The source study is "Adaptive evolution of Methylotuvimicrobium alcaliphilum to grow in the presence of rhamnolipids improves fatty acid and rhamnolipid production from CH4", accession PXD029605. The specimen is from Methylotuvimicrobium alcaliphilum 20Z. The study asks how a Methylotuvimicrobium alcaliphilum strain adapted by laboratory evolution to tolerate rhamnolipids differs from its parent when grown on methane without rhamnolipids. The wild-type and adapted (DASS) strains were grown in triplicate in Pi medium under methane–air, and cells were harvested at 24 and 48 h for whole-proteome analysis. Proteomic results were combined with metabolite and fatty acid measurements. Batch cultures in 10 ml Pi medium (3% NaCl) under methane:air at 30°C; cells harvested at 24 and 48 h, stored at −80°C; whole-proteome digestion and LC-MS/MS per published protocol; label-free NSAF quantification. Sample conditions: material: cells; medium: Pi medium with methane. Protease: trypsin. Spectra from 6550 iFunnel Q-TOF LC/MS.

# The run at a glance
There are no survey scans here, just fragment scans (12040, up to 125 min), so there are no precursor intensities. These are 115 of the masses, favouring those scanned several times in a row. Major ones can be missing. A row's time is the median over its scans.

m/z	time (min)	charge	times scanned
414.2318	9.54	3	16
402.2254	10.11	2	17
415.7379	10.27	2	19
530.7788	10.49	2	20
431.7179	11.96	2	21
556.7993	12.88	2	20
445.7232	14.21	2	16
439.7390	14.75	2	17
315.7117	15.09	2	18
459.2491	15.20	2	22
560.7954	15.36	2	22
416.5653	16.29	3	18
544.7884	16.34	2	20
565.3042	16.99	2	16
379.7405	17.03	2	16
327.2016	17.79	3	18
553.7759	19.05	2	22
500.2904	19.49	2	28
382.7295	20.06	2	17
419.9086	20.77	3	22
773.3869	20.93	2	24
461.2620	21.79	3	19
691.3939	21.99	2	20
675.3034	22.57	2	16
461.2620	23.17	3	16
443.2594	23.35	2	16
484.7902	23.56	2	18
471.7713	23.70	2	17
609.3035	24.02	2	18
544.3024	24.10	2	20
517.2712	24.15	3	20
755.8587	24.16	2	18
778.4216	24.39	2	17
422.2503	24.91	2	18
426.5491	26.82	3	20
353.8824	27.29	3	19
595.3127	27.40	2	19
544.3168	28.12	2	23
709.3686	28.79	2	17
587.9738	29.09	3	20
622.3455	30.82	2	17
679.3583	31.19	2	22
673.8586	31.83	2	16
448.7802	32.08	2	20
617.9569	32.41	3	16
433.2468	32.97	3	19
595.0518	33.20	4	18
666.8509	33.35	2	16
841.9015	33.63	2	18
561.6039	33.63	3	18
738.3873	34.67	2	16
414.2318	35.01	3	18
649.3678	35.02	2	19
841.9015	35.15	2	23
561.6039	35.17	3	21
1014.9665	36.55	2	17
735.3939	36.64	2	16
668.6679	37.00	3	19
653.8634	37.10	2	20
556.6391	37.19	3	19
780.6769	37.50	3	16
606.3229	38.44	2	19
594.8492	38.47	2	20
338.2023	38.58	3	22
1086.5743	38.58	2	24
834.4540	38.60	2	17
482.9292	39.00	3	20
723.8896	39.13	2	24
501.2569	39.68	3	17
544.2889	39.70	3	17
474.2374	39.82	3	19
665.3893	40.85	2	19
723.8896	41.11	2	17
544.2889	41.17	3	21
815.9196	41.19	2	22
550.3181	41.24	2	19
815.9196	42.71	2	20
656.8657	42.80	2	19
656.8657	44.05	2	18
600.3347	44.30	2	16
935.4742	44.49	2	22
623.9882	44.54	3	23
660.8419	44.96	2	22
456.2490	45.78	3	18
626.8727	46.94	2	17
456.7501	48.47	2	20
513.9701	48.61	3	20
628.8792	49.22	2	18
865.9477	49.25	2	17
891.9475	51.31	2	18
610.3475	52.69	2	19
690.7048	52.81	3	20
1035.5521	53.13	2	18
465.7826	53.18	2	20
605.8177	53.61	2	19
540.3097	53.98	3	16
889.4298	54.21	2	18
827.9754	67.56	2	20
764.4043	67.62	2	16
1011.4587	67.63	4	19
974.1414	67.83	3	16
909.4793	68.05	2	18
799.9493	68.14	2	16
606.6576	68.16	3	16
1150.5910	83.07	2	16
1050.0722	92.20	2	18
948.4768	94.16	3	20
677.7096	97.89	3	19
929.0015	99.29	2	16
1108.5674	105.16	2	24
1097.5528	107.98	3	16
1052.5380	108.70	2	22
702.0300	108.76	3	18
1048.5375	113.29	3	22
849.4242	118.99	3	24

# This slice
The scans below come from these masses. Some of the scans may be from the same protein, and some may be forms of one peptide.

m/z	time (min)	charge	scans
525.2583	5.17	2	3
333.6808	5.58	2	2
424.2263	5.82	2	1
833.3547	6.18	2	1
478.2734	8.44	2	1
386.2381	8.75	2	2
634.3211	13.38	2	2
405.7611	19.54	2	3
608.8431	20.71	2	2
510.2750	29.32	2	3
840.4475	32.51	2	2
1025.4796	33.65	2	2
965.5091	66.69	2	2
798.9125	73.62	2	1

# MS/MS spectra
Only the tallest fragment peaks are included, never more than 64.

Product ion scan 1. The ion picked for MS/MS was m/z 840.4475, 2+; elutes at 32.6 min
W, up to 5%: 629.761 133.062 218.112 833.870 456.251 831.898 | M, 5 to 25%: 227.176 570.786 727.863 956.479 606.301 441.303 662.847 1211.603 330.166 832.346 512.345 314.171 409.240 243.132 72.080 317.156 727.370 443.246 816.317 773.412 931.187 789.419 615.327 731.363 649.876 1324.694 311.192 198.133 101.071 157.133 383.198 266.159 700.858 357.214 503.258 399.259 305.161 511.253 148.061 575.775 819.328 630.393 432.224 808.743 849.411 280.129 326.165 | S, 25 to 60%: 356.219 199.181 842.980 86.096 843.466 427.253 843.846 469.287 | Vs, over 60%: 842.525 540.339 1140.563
Matches: {"LIEIAPSPQLDEAQR": "99%"}
What each peak is:
- imm(L/I), 86.096
- imm(Q), 101.071
- a2, 199.181
- b2, 227.176
- internal IE, 243.132
- internal EIA, 314.171
- b3, 356.219
- internal IEIA, 427.253
- y4, 503.258
- a5, 512.345
- b5, 540.339
- y10²⁺, 570.786
- y11²⁺, 606.301
- y12²⁺, 662.847
- y13²⁺, 727.370
- y6, 731.363
- y8, 956.479
- y10, 1140.563
- y11, 1211.603
- y12, 1324.694

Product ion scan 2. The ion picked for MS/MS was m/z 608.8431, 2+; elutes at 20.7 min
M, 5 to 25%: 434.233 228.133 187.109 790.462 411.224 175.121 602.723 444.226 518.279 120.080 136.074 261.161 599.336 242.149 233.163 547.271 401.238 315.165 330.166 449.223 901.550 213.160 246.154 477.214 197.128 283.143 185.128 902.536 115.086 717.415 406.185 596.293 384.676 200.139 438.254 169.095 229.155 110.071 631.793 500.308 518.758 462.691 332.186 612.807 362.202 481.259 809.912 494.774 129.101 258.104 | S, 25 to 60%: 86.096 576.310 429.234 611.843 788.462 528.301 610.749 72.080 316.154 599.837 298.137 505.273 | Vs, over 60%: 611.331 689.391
Matches: {"VSEIVLAASTAR": "99%"}
What each peak is:
- imm(V), 72.080
- imm(L/I), 86.096
- b2-H2O, 169.095
- y1, 175.121
- internal LA, 185.128
- b2, 187.109
- internal IV, 213.160
- y2, 246.154
- b3-H2O, 298.137
- b3, 316.154
- internal SEI, 330.166
- a4, 401.238
- b4-H2O, 411.224
- b4, 429.234
- y4, 434.233
- a5, 500.308
- y5, 505.273
- b5, 528.301
- y6, 576.310
- precursor-H2O²⁺, 599.837
- y7, 689.391
- y8, 788.462
- y9, 901.550

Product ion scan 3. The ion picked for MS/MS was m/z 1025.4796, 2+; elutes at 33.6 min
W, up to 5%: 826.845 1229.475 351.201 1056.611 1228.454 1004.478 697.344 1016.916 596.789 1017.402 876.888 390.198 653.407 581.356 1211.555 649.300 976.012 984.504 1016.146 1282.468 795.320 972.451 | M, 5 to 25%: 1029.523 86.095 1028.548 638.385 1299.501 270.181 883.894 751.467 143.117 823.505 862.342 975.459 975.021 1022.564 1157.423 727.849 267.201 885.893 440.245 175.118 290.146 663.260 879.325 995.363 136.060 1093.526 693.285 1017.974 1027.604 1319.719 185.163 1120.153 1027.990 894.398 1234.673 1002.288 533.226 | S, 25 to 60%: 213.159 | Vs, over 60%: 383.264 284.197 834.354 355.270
Matches: {"LVAVPGTIAAYDDTEEDDR": "99%"}
What each peak is:
- imm(L/I), 86.095
- y1, 175.118
- a2, 185.163
- b2, 213.159
- internal VAV, 270.181
- b3, 284.197
- y2, 290.146
- a4, 355.270
- b4, 383.264
- b7, 638.385
- y5, 663.260
- b8, 751.467
- y15²⁺, 834.354
- y7, 879.325
- y16²⁺, 883.894
- b11, 1056.611
- y9, 1157.423
- y10, 1228.454
- y11-NH3, 1282.468
- y11, 1299.501

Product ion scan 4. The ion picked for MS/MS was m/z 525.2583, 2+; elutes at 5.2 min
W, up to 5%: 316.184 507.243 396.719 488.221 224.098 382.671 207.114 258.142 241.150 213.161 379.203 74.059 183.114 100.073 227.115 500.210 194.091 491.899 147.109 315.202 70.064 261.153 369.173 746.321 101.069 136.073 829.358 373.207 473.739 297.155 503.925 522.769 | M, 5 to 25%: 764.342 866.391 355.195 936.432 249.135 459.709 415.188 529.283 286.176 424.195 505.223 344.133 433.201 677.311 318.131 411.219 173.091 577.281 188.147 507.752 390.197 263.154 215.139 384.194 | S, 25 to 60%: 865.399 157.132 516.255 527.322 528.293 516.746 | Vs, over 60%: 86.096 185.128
Matches: {"IATSTADENK": "99%"}
What each peak is:
- imm(T), 74.059
- imm(L/I), 86.096
- a2, 157.132
- internal AT, 173.091
- b2, 185.128
- y2, 261.153
- b3, 286.176
- b4-H2O, 355.195
- b4, 373.207
- y7²⁺, 382.671
- y3, 390.197
- y8-H2O²⁺, 424.195
- y8²⁺, 433.201
- y9-H2O²⁺, 459.709
- y4, 505.223
- precursor-H2O²⁺, 516.255
- precursor-NH3²⁺, 516.746
- y6, 677.311
- y7-H2O, 746.321
- y7, 764.342
- y8, 865.399
- y9, 936.432

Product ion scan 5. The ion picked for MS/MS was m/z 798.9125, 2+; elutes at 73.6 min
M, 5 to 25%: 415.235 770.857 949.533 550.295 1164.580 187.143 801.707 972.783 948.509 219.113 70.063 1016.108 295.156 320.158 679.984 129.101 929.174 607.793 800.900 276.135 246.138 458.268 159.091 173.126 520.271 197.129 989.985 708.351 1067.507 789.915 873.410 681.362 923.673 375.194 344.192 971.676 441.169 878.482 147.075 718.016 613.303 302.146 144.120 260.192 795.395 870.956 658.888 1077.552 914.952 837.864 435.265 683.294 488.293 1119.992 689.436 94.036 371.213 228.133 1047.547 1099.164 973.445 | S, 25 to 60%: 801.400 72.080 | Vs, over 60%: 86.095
Matches: {"AFTLSEADVIDFLR": "99%"}
What each peak is:
- imm(V), 72.080
- imm(L/I), 86.095
- b2, 219.113
- b3-H2O, 302.146
- b3, 320.158
- b4-H2O, 415.235
- y3, 435.265
- b5, 520.271
- y4, 550.295
- precursor-H2O²⁺, 789.915
- y8, 948.509
- y9, 1077.552
- y10, 1164.580

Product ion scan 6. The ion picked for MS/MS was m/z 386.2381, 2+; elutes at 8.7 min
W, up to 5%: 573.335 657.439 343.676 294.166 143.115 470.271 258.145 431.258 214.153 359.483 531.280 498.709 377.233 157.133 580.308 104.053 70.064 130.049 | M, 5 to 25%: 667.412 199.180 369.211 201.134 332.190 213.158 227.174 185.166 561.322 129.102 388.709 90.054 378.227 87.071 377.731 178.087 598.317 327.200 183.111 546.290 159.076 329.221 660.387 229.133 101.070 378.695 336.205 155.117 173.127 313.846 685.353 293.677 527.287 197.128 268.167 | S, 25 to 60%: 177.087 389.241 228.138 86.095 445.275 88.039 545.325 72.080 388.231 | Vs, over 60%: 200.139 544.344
Matches: {"NLVIGQK": "90%"}
What each peak is:
- imm(V), 72.080
- imm(L/I), 86.095
- imm(Q), 101.070
- y1-H2O, 129.102
- a2, 200.139
- b2, 228.138
- y2-NH3, 258.145
- b3, 327.200
- y6²⁺, 329.221
- y3, 332.190
- precursor-H2O²⁺, 377.233
- precursor-NH3²⁺, 377.731
- y4, 445.275
- y5, 544.344
- y6, 657.439

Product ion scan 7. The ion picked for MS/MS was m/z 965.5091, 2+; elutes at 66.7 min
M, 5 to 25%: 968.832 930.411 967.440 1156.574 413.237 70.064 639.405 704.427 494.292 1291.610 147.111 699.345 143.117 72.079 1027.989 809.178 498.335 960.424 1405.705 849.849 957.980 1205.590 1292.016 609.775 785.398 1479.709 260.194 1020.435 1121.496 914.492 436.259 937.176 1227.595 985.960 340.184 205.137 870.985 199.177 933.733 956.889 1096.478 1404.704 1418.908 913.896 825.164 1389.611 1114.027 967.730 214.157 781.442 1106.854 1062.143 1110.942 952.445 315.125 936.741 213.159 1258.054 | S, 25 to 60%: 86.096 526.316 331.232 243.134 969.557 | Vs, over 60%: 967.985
Matches: {"GILEILDDDNQPIYALK": "99%"}
What each peak is:
- imm(P), 70.064
- imm(L/I), 86.096
- a2, 143.117
- y1, 147.111
- y2, 260.194
- y3, 331.232
- b4, 413.237
- y4, 494.292
- b5, 526.316
- b6, 639.405
- y6, 704.427
- y11, 1291.610
- y12, 1404.704
- y12 M+1, 1405.705

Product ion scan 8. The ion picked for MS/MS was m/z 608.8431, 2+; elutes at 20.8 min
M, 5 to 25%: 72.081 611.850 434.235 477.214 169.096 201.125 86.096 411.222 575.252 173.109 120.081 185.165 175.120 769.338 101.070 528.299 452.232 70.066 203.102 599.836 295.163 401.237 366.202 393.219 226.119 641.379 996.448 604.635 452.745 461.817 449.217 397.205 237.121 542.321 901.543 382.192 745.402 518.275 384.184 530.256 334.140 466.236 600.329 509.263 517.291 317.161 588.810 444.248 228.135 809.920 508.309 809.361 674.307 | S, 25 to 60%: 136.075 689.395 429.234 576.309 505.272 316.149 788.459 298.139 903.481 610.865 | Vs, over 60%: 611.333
The same precursor as scan 2 and at about the same time. The peaks in common include that scan's b5, y1, y4, y5, y6, y7, y8 and y9.
Matches: {"VSEIVLAASTAR": "99%"}
What each peak is:
- imm(V), 72.081
- imm(L/I), 86.096
- b2-H2O, 169.096
- y1, 175.120
- b3-H2O, 298.139
- b3, 316.149
- a4, 401.237
- b4-H2O, 411.222
- b4, 429.234
- y4, 434.235
- y5, 505.272
- b5, 528.299
- y6, 576.309
- precursor-H2O²⁺, 599.836
- precursor-NH3²⁺, 600.329
- b6, 641.379
- y7, 689.395
- y8, 788.459
- y9, 901.543

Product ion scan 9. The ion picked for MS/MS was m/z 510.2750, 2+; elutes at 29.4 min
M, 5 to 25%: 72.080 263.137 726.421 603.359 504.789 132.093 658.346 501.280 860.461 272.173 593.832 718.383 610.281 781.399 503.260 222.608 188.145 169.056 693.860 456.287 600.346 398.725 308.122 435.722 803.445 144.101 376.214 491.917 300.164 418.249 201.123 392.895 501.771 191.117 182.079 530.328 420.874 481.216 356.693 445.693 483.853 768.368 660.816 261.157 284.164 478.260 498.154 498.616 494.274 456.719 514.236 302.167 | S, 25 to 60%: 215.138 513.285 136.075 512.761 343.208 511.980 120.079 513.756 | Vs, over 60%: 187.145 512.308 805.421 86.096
Matches: {"TLSDFLPAR": "99%"}
What each peak is:
- imm(L/I), 86.096
- imm(F), 120.079
- a2, 187.145
- b2, 215.138
- b3-H2O, 284.164
- b3, 302.167
- y3, 343.208
- y4, 456.287
- precursor-H2O²⁺, 501.280
- precursor-NH3²⁺, 501.771
- y5, 603.359
- y6, 718.383
- y7, 805.421

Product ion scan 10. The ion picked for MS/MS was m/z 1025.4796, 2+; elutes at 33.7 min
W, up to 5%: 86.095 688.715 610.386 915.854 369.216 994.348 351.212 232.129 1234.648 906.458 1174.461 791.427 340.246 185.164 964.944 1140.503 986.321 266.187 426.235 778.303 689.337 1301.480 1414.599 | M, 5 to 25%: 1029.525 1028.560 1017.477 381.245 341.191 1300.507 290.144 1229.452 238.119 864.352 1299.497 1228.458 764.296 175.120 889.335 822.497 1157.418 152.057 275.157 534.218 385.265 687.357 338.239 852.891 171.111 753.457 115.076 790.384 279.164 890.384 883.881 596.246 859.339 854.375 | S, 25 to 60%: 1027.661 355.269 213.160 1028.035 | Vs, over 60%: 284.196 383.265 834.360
The same precursor as scan 3 and at about the same time. Recurring here: scan 3's b4, y1, y2, y9, y10, y11, y15²⁺ and y16²⁺.
Matches: {"LVAVPGTIAAYDDTEEDDR": "99%"}
What each peak is:
- imm(L/I), 86.095
- internal VA, 171.111
- y1, 175.120
- a2, 185.164
- b2, 213.160
- b3-H2O, 266.187
- b3, 284.196
- y2, 290.144
- a4, 355.269
- b4, 383.265
- y4, 534.218
- y6, 764.296
- b9, 822.497
- y15²⁺, 834.360
- y16²⁺, 883.881
- y8, 994.348
- y9, 1157.418
- y10, 1228.458
- y10 M+1, 1229.452
- y11, 1299.497
- y11 M+1, 1300.507

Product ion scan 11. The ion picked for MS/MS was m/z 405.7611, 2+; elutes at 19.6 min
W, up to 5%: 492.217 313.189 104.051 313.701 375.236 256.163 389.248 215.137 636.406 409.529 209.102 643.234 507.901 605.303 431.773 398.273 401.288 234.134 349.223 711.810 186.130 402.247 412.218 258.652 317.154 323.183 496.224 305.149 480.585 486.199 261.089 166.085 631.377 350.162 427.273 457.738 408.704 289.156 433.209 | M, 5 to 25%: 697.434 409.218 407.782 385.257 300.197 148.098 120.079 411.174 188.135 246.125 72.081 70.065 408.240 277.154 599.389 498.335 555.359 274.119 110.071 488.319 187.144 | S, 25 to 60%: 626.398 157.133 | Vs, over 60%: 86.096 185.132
Matches: {"IAAGLPLR": "99%"}
What each peak is:
- imm(P), 70.065
- imm(L/I), 86.096
- a2, 157.133
- b2, 185.132
- b3, 256.163
- b4, 313.189
- y6²⁺, 313.701
- y7²⁺, 349.223
- y3, 385.257
- y4, 498.335
- y5, 555.359
- y6, 626.398
- b7, 636.406
- y7, 697.434

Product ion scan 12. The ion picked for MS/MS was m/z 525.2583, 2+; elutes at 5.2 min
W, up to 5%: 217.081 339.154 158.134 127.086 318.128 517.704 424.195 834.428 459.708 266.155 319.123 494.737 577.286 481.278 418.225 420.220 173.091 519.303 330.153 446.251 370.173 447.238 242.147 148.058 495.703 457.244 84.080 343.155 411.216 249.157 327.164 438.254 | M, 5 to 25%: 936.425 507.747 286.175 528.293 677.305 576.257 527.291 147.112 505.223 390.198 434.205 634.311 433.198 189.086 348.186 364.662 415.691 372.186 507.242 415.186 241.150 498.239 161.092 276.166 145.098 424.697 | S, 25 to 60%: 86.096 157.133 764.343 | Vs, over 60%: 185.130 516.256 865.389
The same precursor as scan 4 and at about the same time. Shared peaks include scan 4's b3, y3, y4, y6, y7, y8, y8²⁺ and y9.
Matches: {"IATSTADENK": "99%"}
What each peak is:
- imm(K-NH3), 84.080
- imm(L/I), 86.096
- internal AT-CO, 145.098
- y1, 147.112
- a2, 157.133
- a2 M+1, 158.134
- internal TS-CO, 161.092
- internal AT, 173.091
- b2, 185.130
- internal TS, 189.086
- b3, 286.175
- y6-H2O²⁺, 330.153
- y6²⁺, 339.154
- y3-H2O, 372.186
- y3, 390.198
- y8-H2O²⁺, 424.195
- y8²⁺, 433.198
- y9-H2O²⁺, 459.708
- y4, 505.223
- precursor-H2O²⁺, 516.256
- b6-H2O, 527.291
- y5, 576.257
- y6, 677.305
- y7, 764.343
- y8, 865.389
- y9, 936.425

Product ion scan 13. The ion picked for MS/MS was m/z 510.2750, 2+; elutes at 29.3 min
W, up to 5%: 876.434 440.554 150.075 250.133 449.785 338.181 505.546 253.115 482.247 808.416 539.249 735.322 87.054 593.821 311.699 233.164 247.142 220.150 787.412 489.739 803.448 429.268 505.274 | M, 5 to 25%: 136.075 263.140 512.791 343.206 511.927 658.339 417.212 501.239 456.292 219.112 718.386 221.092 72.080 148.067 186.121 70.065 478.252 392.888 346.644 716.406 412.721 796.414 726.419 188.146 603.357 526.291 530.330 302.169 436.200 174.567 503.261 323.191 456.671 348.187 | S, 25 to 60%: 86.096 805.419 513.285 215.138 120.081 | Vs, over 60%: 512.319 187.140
The same precursor as scan 9 and at about the same time. Shared peaks include that scan's b2, b3, y3, y4, y5, y6 and y7.
Matches: {"TLSDFLPAR": "99%"}
What each peak is:
- imm(P), 70.065
- imm(L/I), 86.096
- imm(F), 120.081
- b2, 215.138
- b3, 302.169
- y3, 343.206
- y4, 456.292
- y5, 603.357
- y6, 718.386
- y7-H2O, 787.412
- y7, 805.419

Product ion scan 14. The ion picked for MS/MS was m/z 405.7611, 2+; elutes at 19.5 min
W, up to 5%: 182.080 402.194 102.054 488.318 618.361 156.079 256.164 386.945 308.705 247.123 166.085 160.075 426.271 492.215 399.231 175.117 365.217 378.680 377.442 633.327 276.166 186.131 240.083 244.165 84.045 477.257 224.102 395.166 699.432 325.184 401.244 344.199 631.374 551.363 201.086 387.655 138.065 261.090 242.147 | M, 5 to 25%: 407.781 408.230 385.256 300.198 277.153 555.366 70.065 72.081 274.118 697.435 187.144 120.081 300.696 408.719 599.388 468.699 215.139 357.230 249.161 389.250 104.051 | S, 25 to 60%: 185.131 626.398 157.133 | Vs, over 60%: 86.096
The same precursor as scan 11 and at about the same time. Recurring here: scan 11's b2, b3, y3, y5, y6 and y7.
Matches: {"IAAGLPLR": "98%"}
What each peak is:
- imm(P), 70.065
- imm(L/I), 86.096
- a2, 157.133
- y1, 175.117
- b2, 185.131
- b3, 256.164
- y3, 385.256
- b5, 426.271
- y5, 555.366
- y6, 626.398
- y7, 697.435

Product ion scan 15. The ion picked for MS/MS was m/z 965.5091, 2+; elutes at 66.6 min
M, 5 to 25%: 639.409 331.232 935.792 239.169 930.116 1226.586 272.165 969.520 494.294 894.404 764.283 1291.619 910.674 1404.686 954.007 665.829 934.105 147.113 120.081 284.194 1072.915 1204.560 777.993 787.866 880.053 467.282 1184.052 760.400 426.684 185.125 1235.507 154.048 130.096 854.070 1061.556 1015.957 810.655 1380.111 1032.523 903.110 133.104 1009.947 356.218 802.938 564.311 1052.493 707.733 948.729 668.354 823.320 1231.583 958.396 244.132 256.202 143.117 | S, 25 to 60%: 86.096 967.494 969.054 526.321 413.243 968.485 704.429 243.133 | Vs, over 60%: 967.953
Same precursor as scan 7 and at about the same time. The peaks in common include that scan's b5, b6, y1, y3, y4, y6, y11 and y12.
Matches: {"GILEILDDDNQPIYALK": "99%"}
What each peak is:
- imm(L/I), 86.096
- a2, 143.117
- y1, 147.113
- a3, 256.202
- b3, 284.194
- y3, 331.232
- internal ILE, 356.218
- b4, 413.243
- y4, 494.294
- b5, 526.321
- b6, 639.409
- y6, 704.429
- y9, 1061.556
- b11, 1226.586
- y11, 1291.619
- y12, 1404.686

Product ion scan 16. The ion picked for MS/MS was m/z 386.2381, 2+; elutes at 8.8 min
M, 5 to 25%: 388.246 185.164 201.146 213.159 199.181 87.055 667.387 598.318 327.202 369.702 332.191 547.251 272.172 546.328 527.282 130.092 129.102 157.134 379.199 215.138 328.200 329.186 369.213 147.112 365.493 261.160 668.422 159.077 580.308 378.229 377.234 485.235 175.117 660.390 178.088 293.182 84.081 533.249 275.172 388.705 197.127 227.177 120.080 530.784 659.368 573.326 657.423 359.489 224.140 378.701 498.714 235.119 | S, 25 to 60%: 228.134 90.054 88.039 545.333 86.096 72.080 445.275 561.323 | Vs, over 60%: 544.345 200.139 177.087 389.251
The same precursor as scan 6 and at about the same time. Shared peaks include scan 6's b2, b3, y3, y4, y5 and y6.
Matches: {"NLVIGQK": "99%"}
What each peak is:
- imm(V), 72.080
- imm(K-NH3), 84.081
- imm(L/I), 86.096
- a1, 87.055
- y1-H2O, 129.102
- y1, 147.112
- a2, 200.139
- b2, 228.134
- y2, 275.172
- b3, 327.202
- y3, 332.191
- precursor-H2O²⁺, 377.234
- y4, 445.275
- y5, 544.345
- y6, 657.423

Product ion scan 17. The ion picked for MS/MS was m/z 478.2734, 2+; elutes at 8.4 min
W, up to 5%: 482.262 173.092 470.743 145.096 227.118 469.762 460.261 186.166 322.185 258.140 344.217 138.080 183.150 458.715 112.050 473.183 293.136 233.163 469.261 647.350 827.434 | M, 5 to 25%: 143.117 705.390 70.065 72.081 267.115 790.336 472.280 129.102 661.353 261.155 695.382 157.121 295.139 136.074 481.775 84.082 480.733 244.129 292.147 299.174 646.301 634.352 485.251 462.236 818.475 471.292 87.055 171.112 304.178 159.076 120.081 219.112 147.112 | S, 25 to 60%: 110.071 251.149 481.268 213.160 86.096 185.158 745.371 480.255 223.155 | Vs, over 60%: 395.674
Matches: {"HLAYPINK": "90%"}
What each peak is:
- imm(P), 70.065
- imm(K-NH3), 84.082
- imm(L/I), 86.096
- imm(N), 87.055
- imm(H), 110.071
- y1-H2O, 129.102
- imm(Y), 136.074
- y1, 147.112
- a2, 223.155
- y2-NH3, 244.129
- b2, 251.149
- y2, 261.155
- b3-H2O, 304.178
- b3, 322.185
- precursor-H2O²⁺, 469.261
- precursor-NH3²⁺, 469.762
- y4, 471.292
- b4, 485.251
- y5, 634.352
- b6, 695.382
- y6, 705.390
- y7, 818.475

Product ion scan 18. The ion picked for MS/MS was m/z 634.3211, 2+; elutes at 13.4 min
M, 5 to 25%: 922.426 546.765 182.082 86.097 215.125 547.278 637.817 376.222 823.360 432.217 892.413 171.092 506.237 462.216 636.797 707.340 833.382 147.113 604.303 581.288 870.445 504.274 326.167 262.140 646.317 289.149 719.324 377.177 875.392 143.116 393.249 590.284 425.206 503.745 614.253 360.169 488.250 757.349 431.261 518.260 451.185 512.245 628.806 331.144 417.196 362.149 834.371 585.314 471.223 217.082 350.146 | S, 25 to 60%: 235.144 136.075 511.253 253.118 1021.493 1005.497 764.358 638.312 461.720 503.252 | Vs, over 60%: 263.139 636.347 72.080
Matches: {"YVLQGPNAYDK": "90%"}
What each peak is:
- imm(V), 72.080
- imm(L/I), 86.097
- imm(Y), 136.075
- y1, 147.113
- a2, 235.144
- y2, 262.140
- b2, 263.139
- b3, 376.222
- y3, 425.206
- y9²⁺, 503.252
- b4, 504.274
- y6, 707.340
- y7, 764.358
- y8-NH3, 875.392
- y8, 892.413
- y9, 1005.497

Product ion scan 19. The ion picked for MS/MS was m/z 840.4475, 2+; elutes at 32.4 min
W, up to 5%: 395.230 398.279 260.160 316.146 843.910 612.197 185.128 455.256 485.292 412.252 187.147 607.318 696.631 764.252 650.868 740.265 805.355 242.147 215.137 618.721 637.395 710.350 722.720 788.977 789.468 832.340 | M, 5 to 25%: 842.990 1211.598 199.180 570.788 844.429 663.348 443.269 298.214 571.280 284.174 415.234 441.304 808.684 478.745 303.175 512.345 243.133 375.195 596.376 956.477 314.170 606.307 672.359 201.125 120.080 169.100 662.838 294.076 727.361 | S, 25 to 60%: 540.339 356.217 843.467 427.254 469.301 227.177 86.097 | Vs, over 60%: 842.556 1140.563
Same precursor as scan 1 and at about the same time. The peaks in common include scan 1's b5, y8, y10, y10²⁺, y11, y11²⁺, y12²⁺ and y13²⁺.
Matches: {"LIEIAPSPQLDEAQR": "99%"}
What each peak is:
- imm(L/I), 86.097
- internal IA, 185.128
- a2, 199.180
- internal IE-CO, 215.137
- b2, 227.177
- internal QL, 242.147
- internal IE, 243.133
- y2, 303.175
- internal EIA, 314.170
- b3, 356.217
- internal IEIA, 427.254
- a4, 441.304
- b4, 469.301
- y8²⁺, 478.745
- a5, 512.345
- b5, 540.339
- y10²⁺, 570.788
- y11²⁺, 606.307
- b6, 637.395
- y12²⁺, 662.838
- y13²⁺, 727.361
- y8, 956.477
- y10, 1140.563
- y11, 1211.598

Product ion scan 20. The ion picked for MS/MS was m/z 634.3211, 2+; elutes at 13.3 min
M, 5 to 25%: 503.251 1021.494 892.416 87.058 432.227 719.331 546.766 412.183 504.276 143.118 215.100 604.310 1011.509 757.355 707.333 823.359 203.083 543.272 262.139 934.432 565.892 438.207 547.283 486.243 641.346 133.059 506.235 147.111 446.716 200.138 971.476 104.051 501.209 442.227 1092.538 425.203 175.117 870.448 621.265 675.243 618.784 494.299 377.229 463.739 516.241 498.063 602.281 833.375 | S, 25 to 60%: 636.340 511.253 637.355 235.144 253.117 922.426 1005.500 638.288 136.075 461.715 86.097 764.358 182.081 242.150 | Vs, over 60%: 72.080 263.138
Same precursor as scan 18 and at about the same time. Recurring here: that scan's y1, y2, y3, y6, y7, y8, y9 and y9²⁺.
Matches: {"YVLQGPNAYDK": "90%"}
What each peak is:
- imm(V), 72.080
- imm(L/I), 86.097
- imm(Y), 136.075
- y1, 147.111
- a2, 235.144
- y2, 262.139
- b2, 263.138
- y3, 425.203
- y8²⁺, 446.716
- y9²⁺, 503.251
- b4, 504.276
- y6, 707.333
- y7, 764.358
- y8, 892.416
- y9, 1005.500

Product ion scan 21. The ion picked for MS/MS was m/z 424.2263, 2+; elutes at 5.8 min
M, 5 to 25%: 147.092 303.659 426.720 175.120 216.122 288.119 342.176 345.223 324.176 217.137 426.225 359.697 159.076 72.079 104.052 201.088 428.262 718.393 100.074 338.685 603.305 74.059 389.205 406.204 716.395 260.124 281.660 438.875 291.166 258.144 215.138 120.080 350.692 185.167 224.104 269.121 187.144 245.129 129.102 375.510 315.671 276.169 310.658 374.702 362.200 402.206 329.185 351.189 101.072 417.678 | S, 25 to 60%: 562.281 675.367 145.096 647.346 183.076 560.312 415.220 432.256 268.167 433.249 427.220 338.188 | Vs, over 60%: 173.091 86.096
Matches: {"ATIEAASGK": "98%"}
What each peak is:
- imm(T), 74.059
- imm(L/I), 86.096
- y1-H2O, 129.102
- a2, 145.096
- b2, 173.091
- b3-H2O, 268.167
- y3, 291.166
- y7-H2O²⁺, 329.185
- y7²⁺, 338.188
- y4, 362.200
- b4, 415.220
- y6, 562.281
- y7, 675.367

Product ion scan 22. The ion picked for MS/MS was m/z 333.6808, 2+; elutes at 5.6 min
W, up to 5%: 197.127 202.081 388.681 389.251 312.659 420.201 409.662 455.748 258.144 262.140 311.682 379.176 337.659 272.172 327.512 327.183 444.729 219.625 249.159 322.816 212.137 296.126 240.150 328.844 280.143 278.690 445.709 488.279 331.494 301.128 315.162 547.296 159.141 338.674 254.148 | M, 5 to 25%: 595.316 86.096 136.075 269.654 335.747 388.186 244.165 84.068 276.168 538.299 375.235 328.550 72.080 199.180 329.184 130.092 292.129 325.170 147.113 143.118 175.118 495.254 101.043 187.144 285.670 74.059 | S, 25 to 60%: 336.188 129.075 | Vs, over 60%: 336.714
Matches: unassigned

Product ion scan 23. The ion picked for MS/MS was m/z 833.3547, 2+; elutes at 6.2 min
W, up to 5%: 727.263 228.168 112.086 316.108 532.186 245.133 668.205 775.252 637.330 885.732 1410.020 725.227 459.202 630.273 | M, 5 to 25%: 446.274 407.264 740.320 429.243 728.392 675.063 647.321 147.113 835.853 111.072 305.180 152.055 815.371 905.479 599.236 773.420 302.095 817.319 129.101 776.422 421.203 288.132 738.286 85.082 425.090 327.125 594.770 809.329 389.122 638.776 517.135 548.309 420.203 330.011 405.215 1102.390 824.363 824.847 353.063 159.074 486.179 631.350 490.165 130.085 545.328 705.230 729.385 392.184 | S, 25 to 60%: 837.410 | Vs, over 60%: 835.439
Matches: {"ADADDSDAEEVKDSAK": "90%"}
What each peak is:
- y1-H2O, 129.101
- y1-NH3, 130.085
- y1, 147.113
- a2, 159.074
- y3, 305.180
- y4, 420.203
- y5, 548.309
- y12-NH3²⁺, 638.776
- y14²⁺, 740.320
- y7, 776.422
- precursor-H2O²⁺, 824.363
- precursor-NH3²⁺, 824.847

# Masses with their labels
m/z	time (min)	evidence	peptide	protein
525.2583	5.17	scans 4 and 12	IATSTADENK	rpsF
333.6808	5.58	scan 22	unlabelled	-
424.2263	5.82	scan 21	ATIEAASGK	rpsF
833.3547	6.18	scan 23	ADADDSDAEEVKDSAK	rpsF
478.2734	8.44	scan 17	HLAYPINK	rpsF
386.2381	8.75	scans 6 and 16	NLVIGQK	Uncharacterized protein (G4STF2)
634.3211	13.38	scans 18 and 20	YVLQGPNAYDK	Uncharacterized protein (G4STF2)
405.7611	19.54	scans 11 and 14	IAAGLPLR	accC
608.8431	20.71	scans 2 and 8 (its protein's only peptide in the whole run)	VSEIVLAASTAR	ecpC (rests on one peptide)
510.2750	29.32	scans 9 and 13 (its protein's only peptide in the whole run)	TLSDFLPAR	Uncharacterized protein (G4SU77) (rests on one peptide)
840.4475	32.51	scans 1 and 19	LIEIAPSPQLDEAQR	accC
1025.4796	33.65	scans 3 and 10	LVAVPGTIAAYDDTEEDDR	Uncharacterized protein (G4STF2)
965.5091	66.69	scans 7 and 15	GILEILDDDNQPIYALK	Phenylacetate--CoA ligase (G4SYT3)
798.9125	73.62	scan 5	AFTLSEADVIDFLR	Phenylacetate--CoA ligase (G4SYT3)

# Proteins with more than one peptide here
- Scans 1, 11, 14 and 19: 2 peptides of Biotin carboxylase (accC, G4SUW1). These scans cover residues 237-251 and 314-321 of its 472 residues.
- Scans 3, 6, 10, 16, 18 and 20: 3 peptides of Uncharacterized protein (MEALZ_2222, G4STF2). These scans cover residues 87-104 and 110-128 of its 180 residues.
- Scans 4, 12, 17, 21 and 23: 4 peptides of Small ribosomal subunit protein bS6 (rpsF, G4T058). These scans cover residues 27-35, 46-53, 102-111 and 119-134 of its 145 residues.
- Scans 5, 7 and 15: 2 peptides of Phenylacetate--CoA ligase (MEALZ_2705, G4SYT3). These scans cover residues 281-297 and 396-409 of its 447 residues.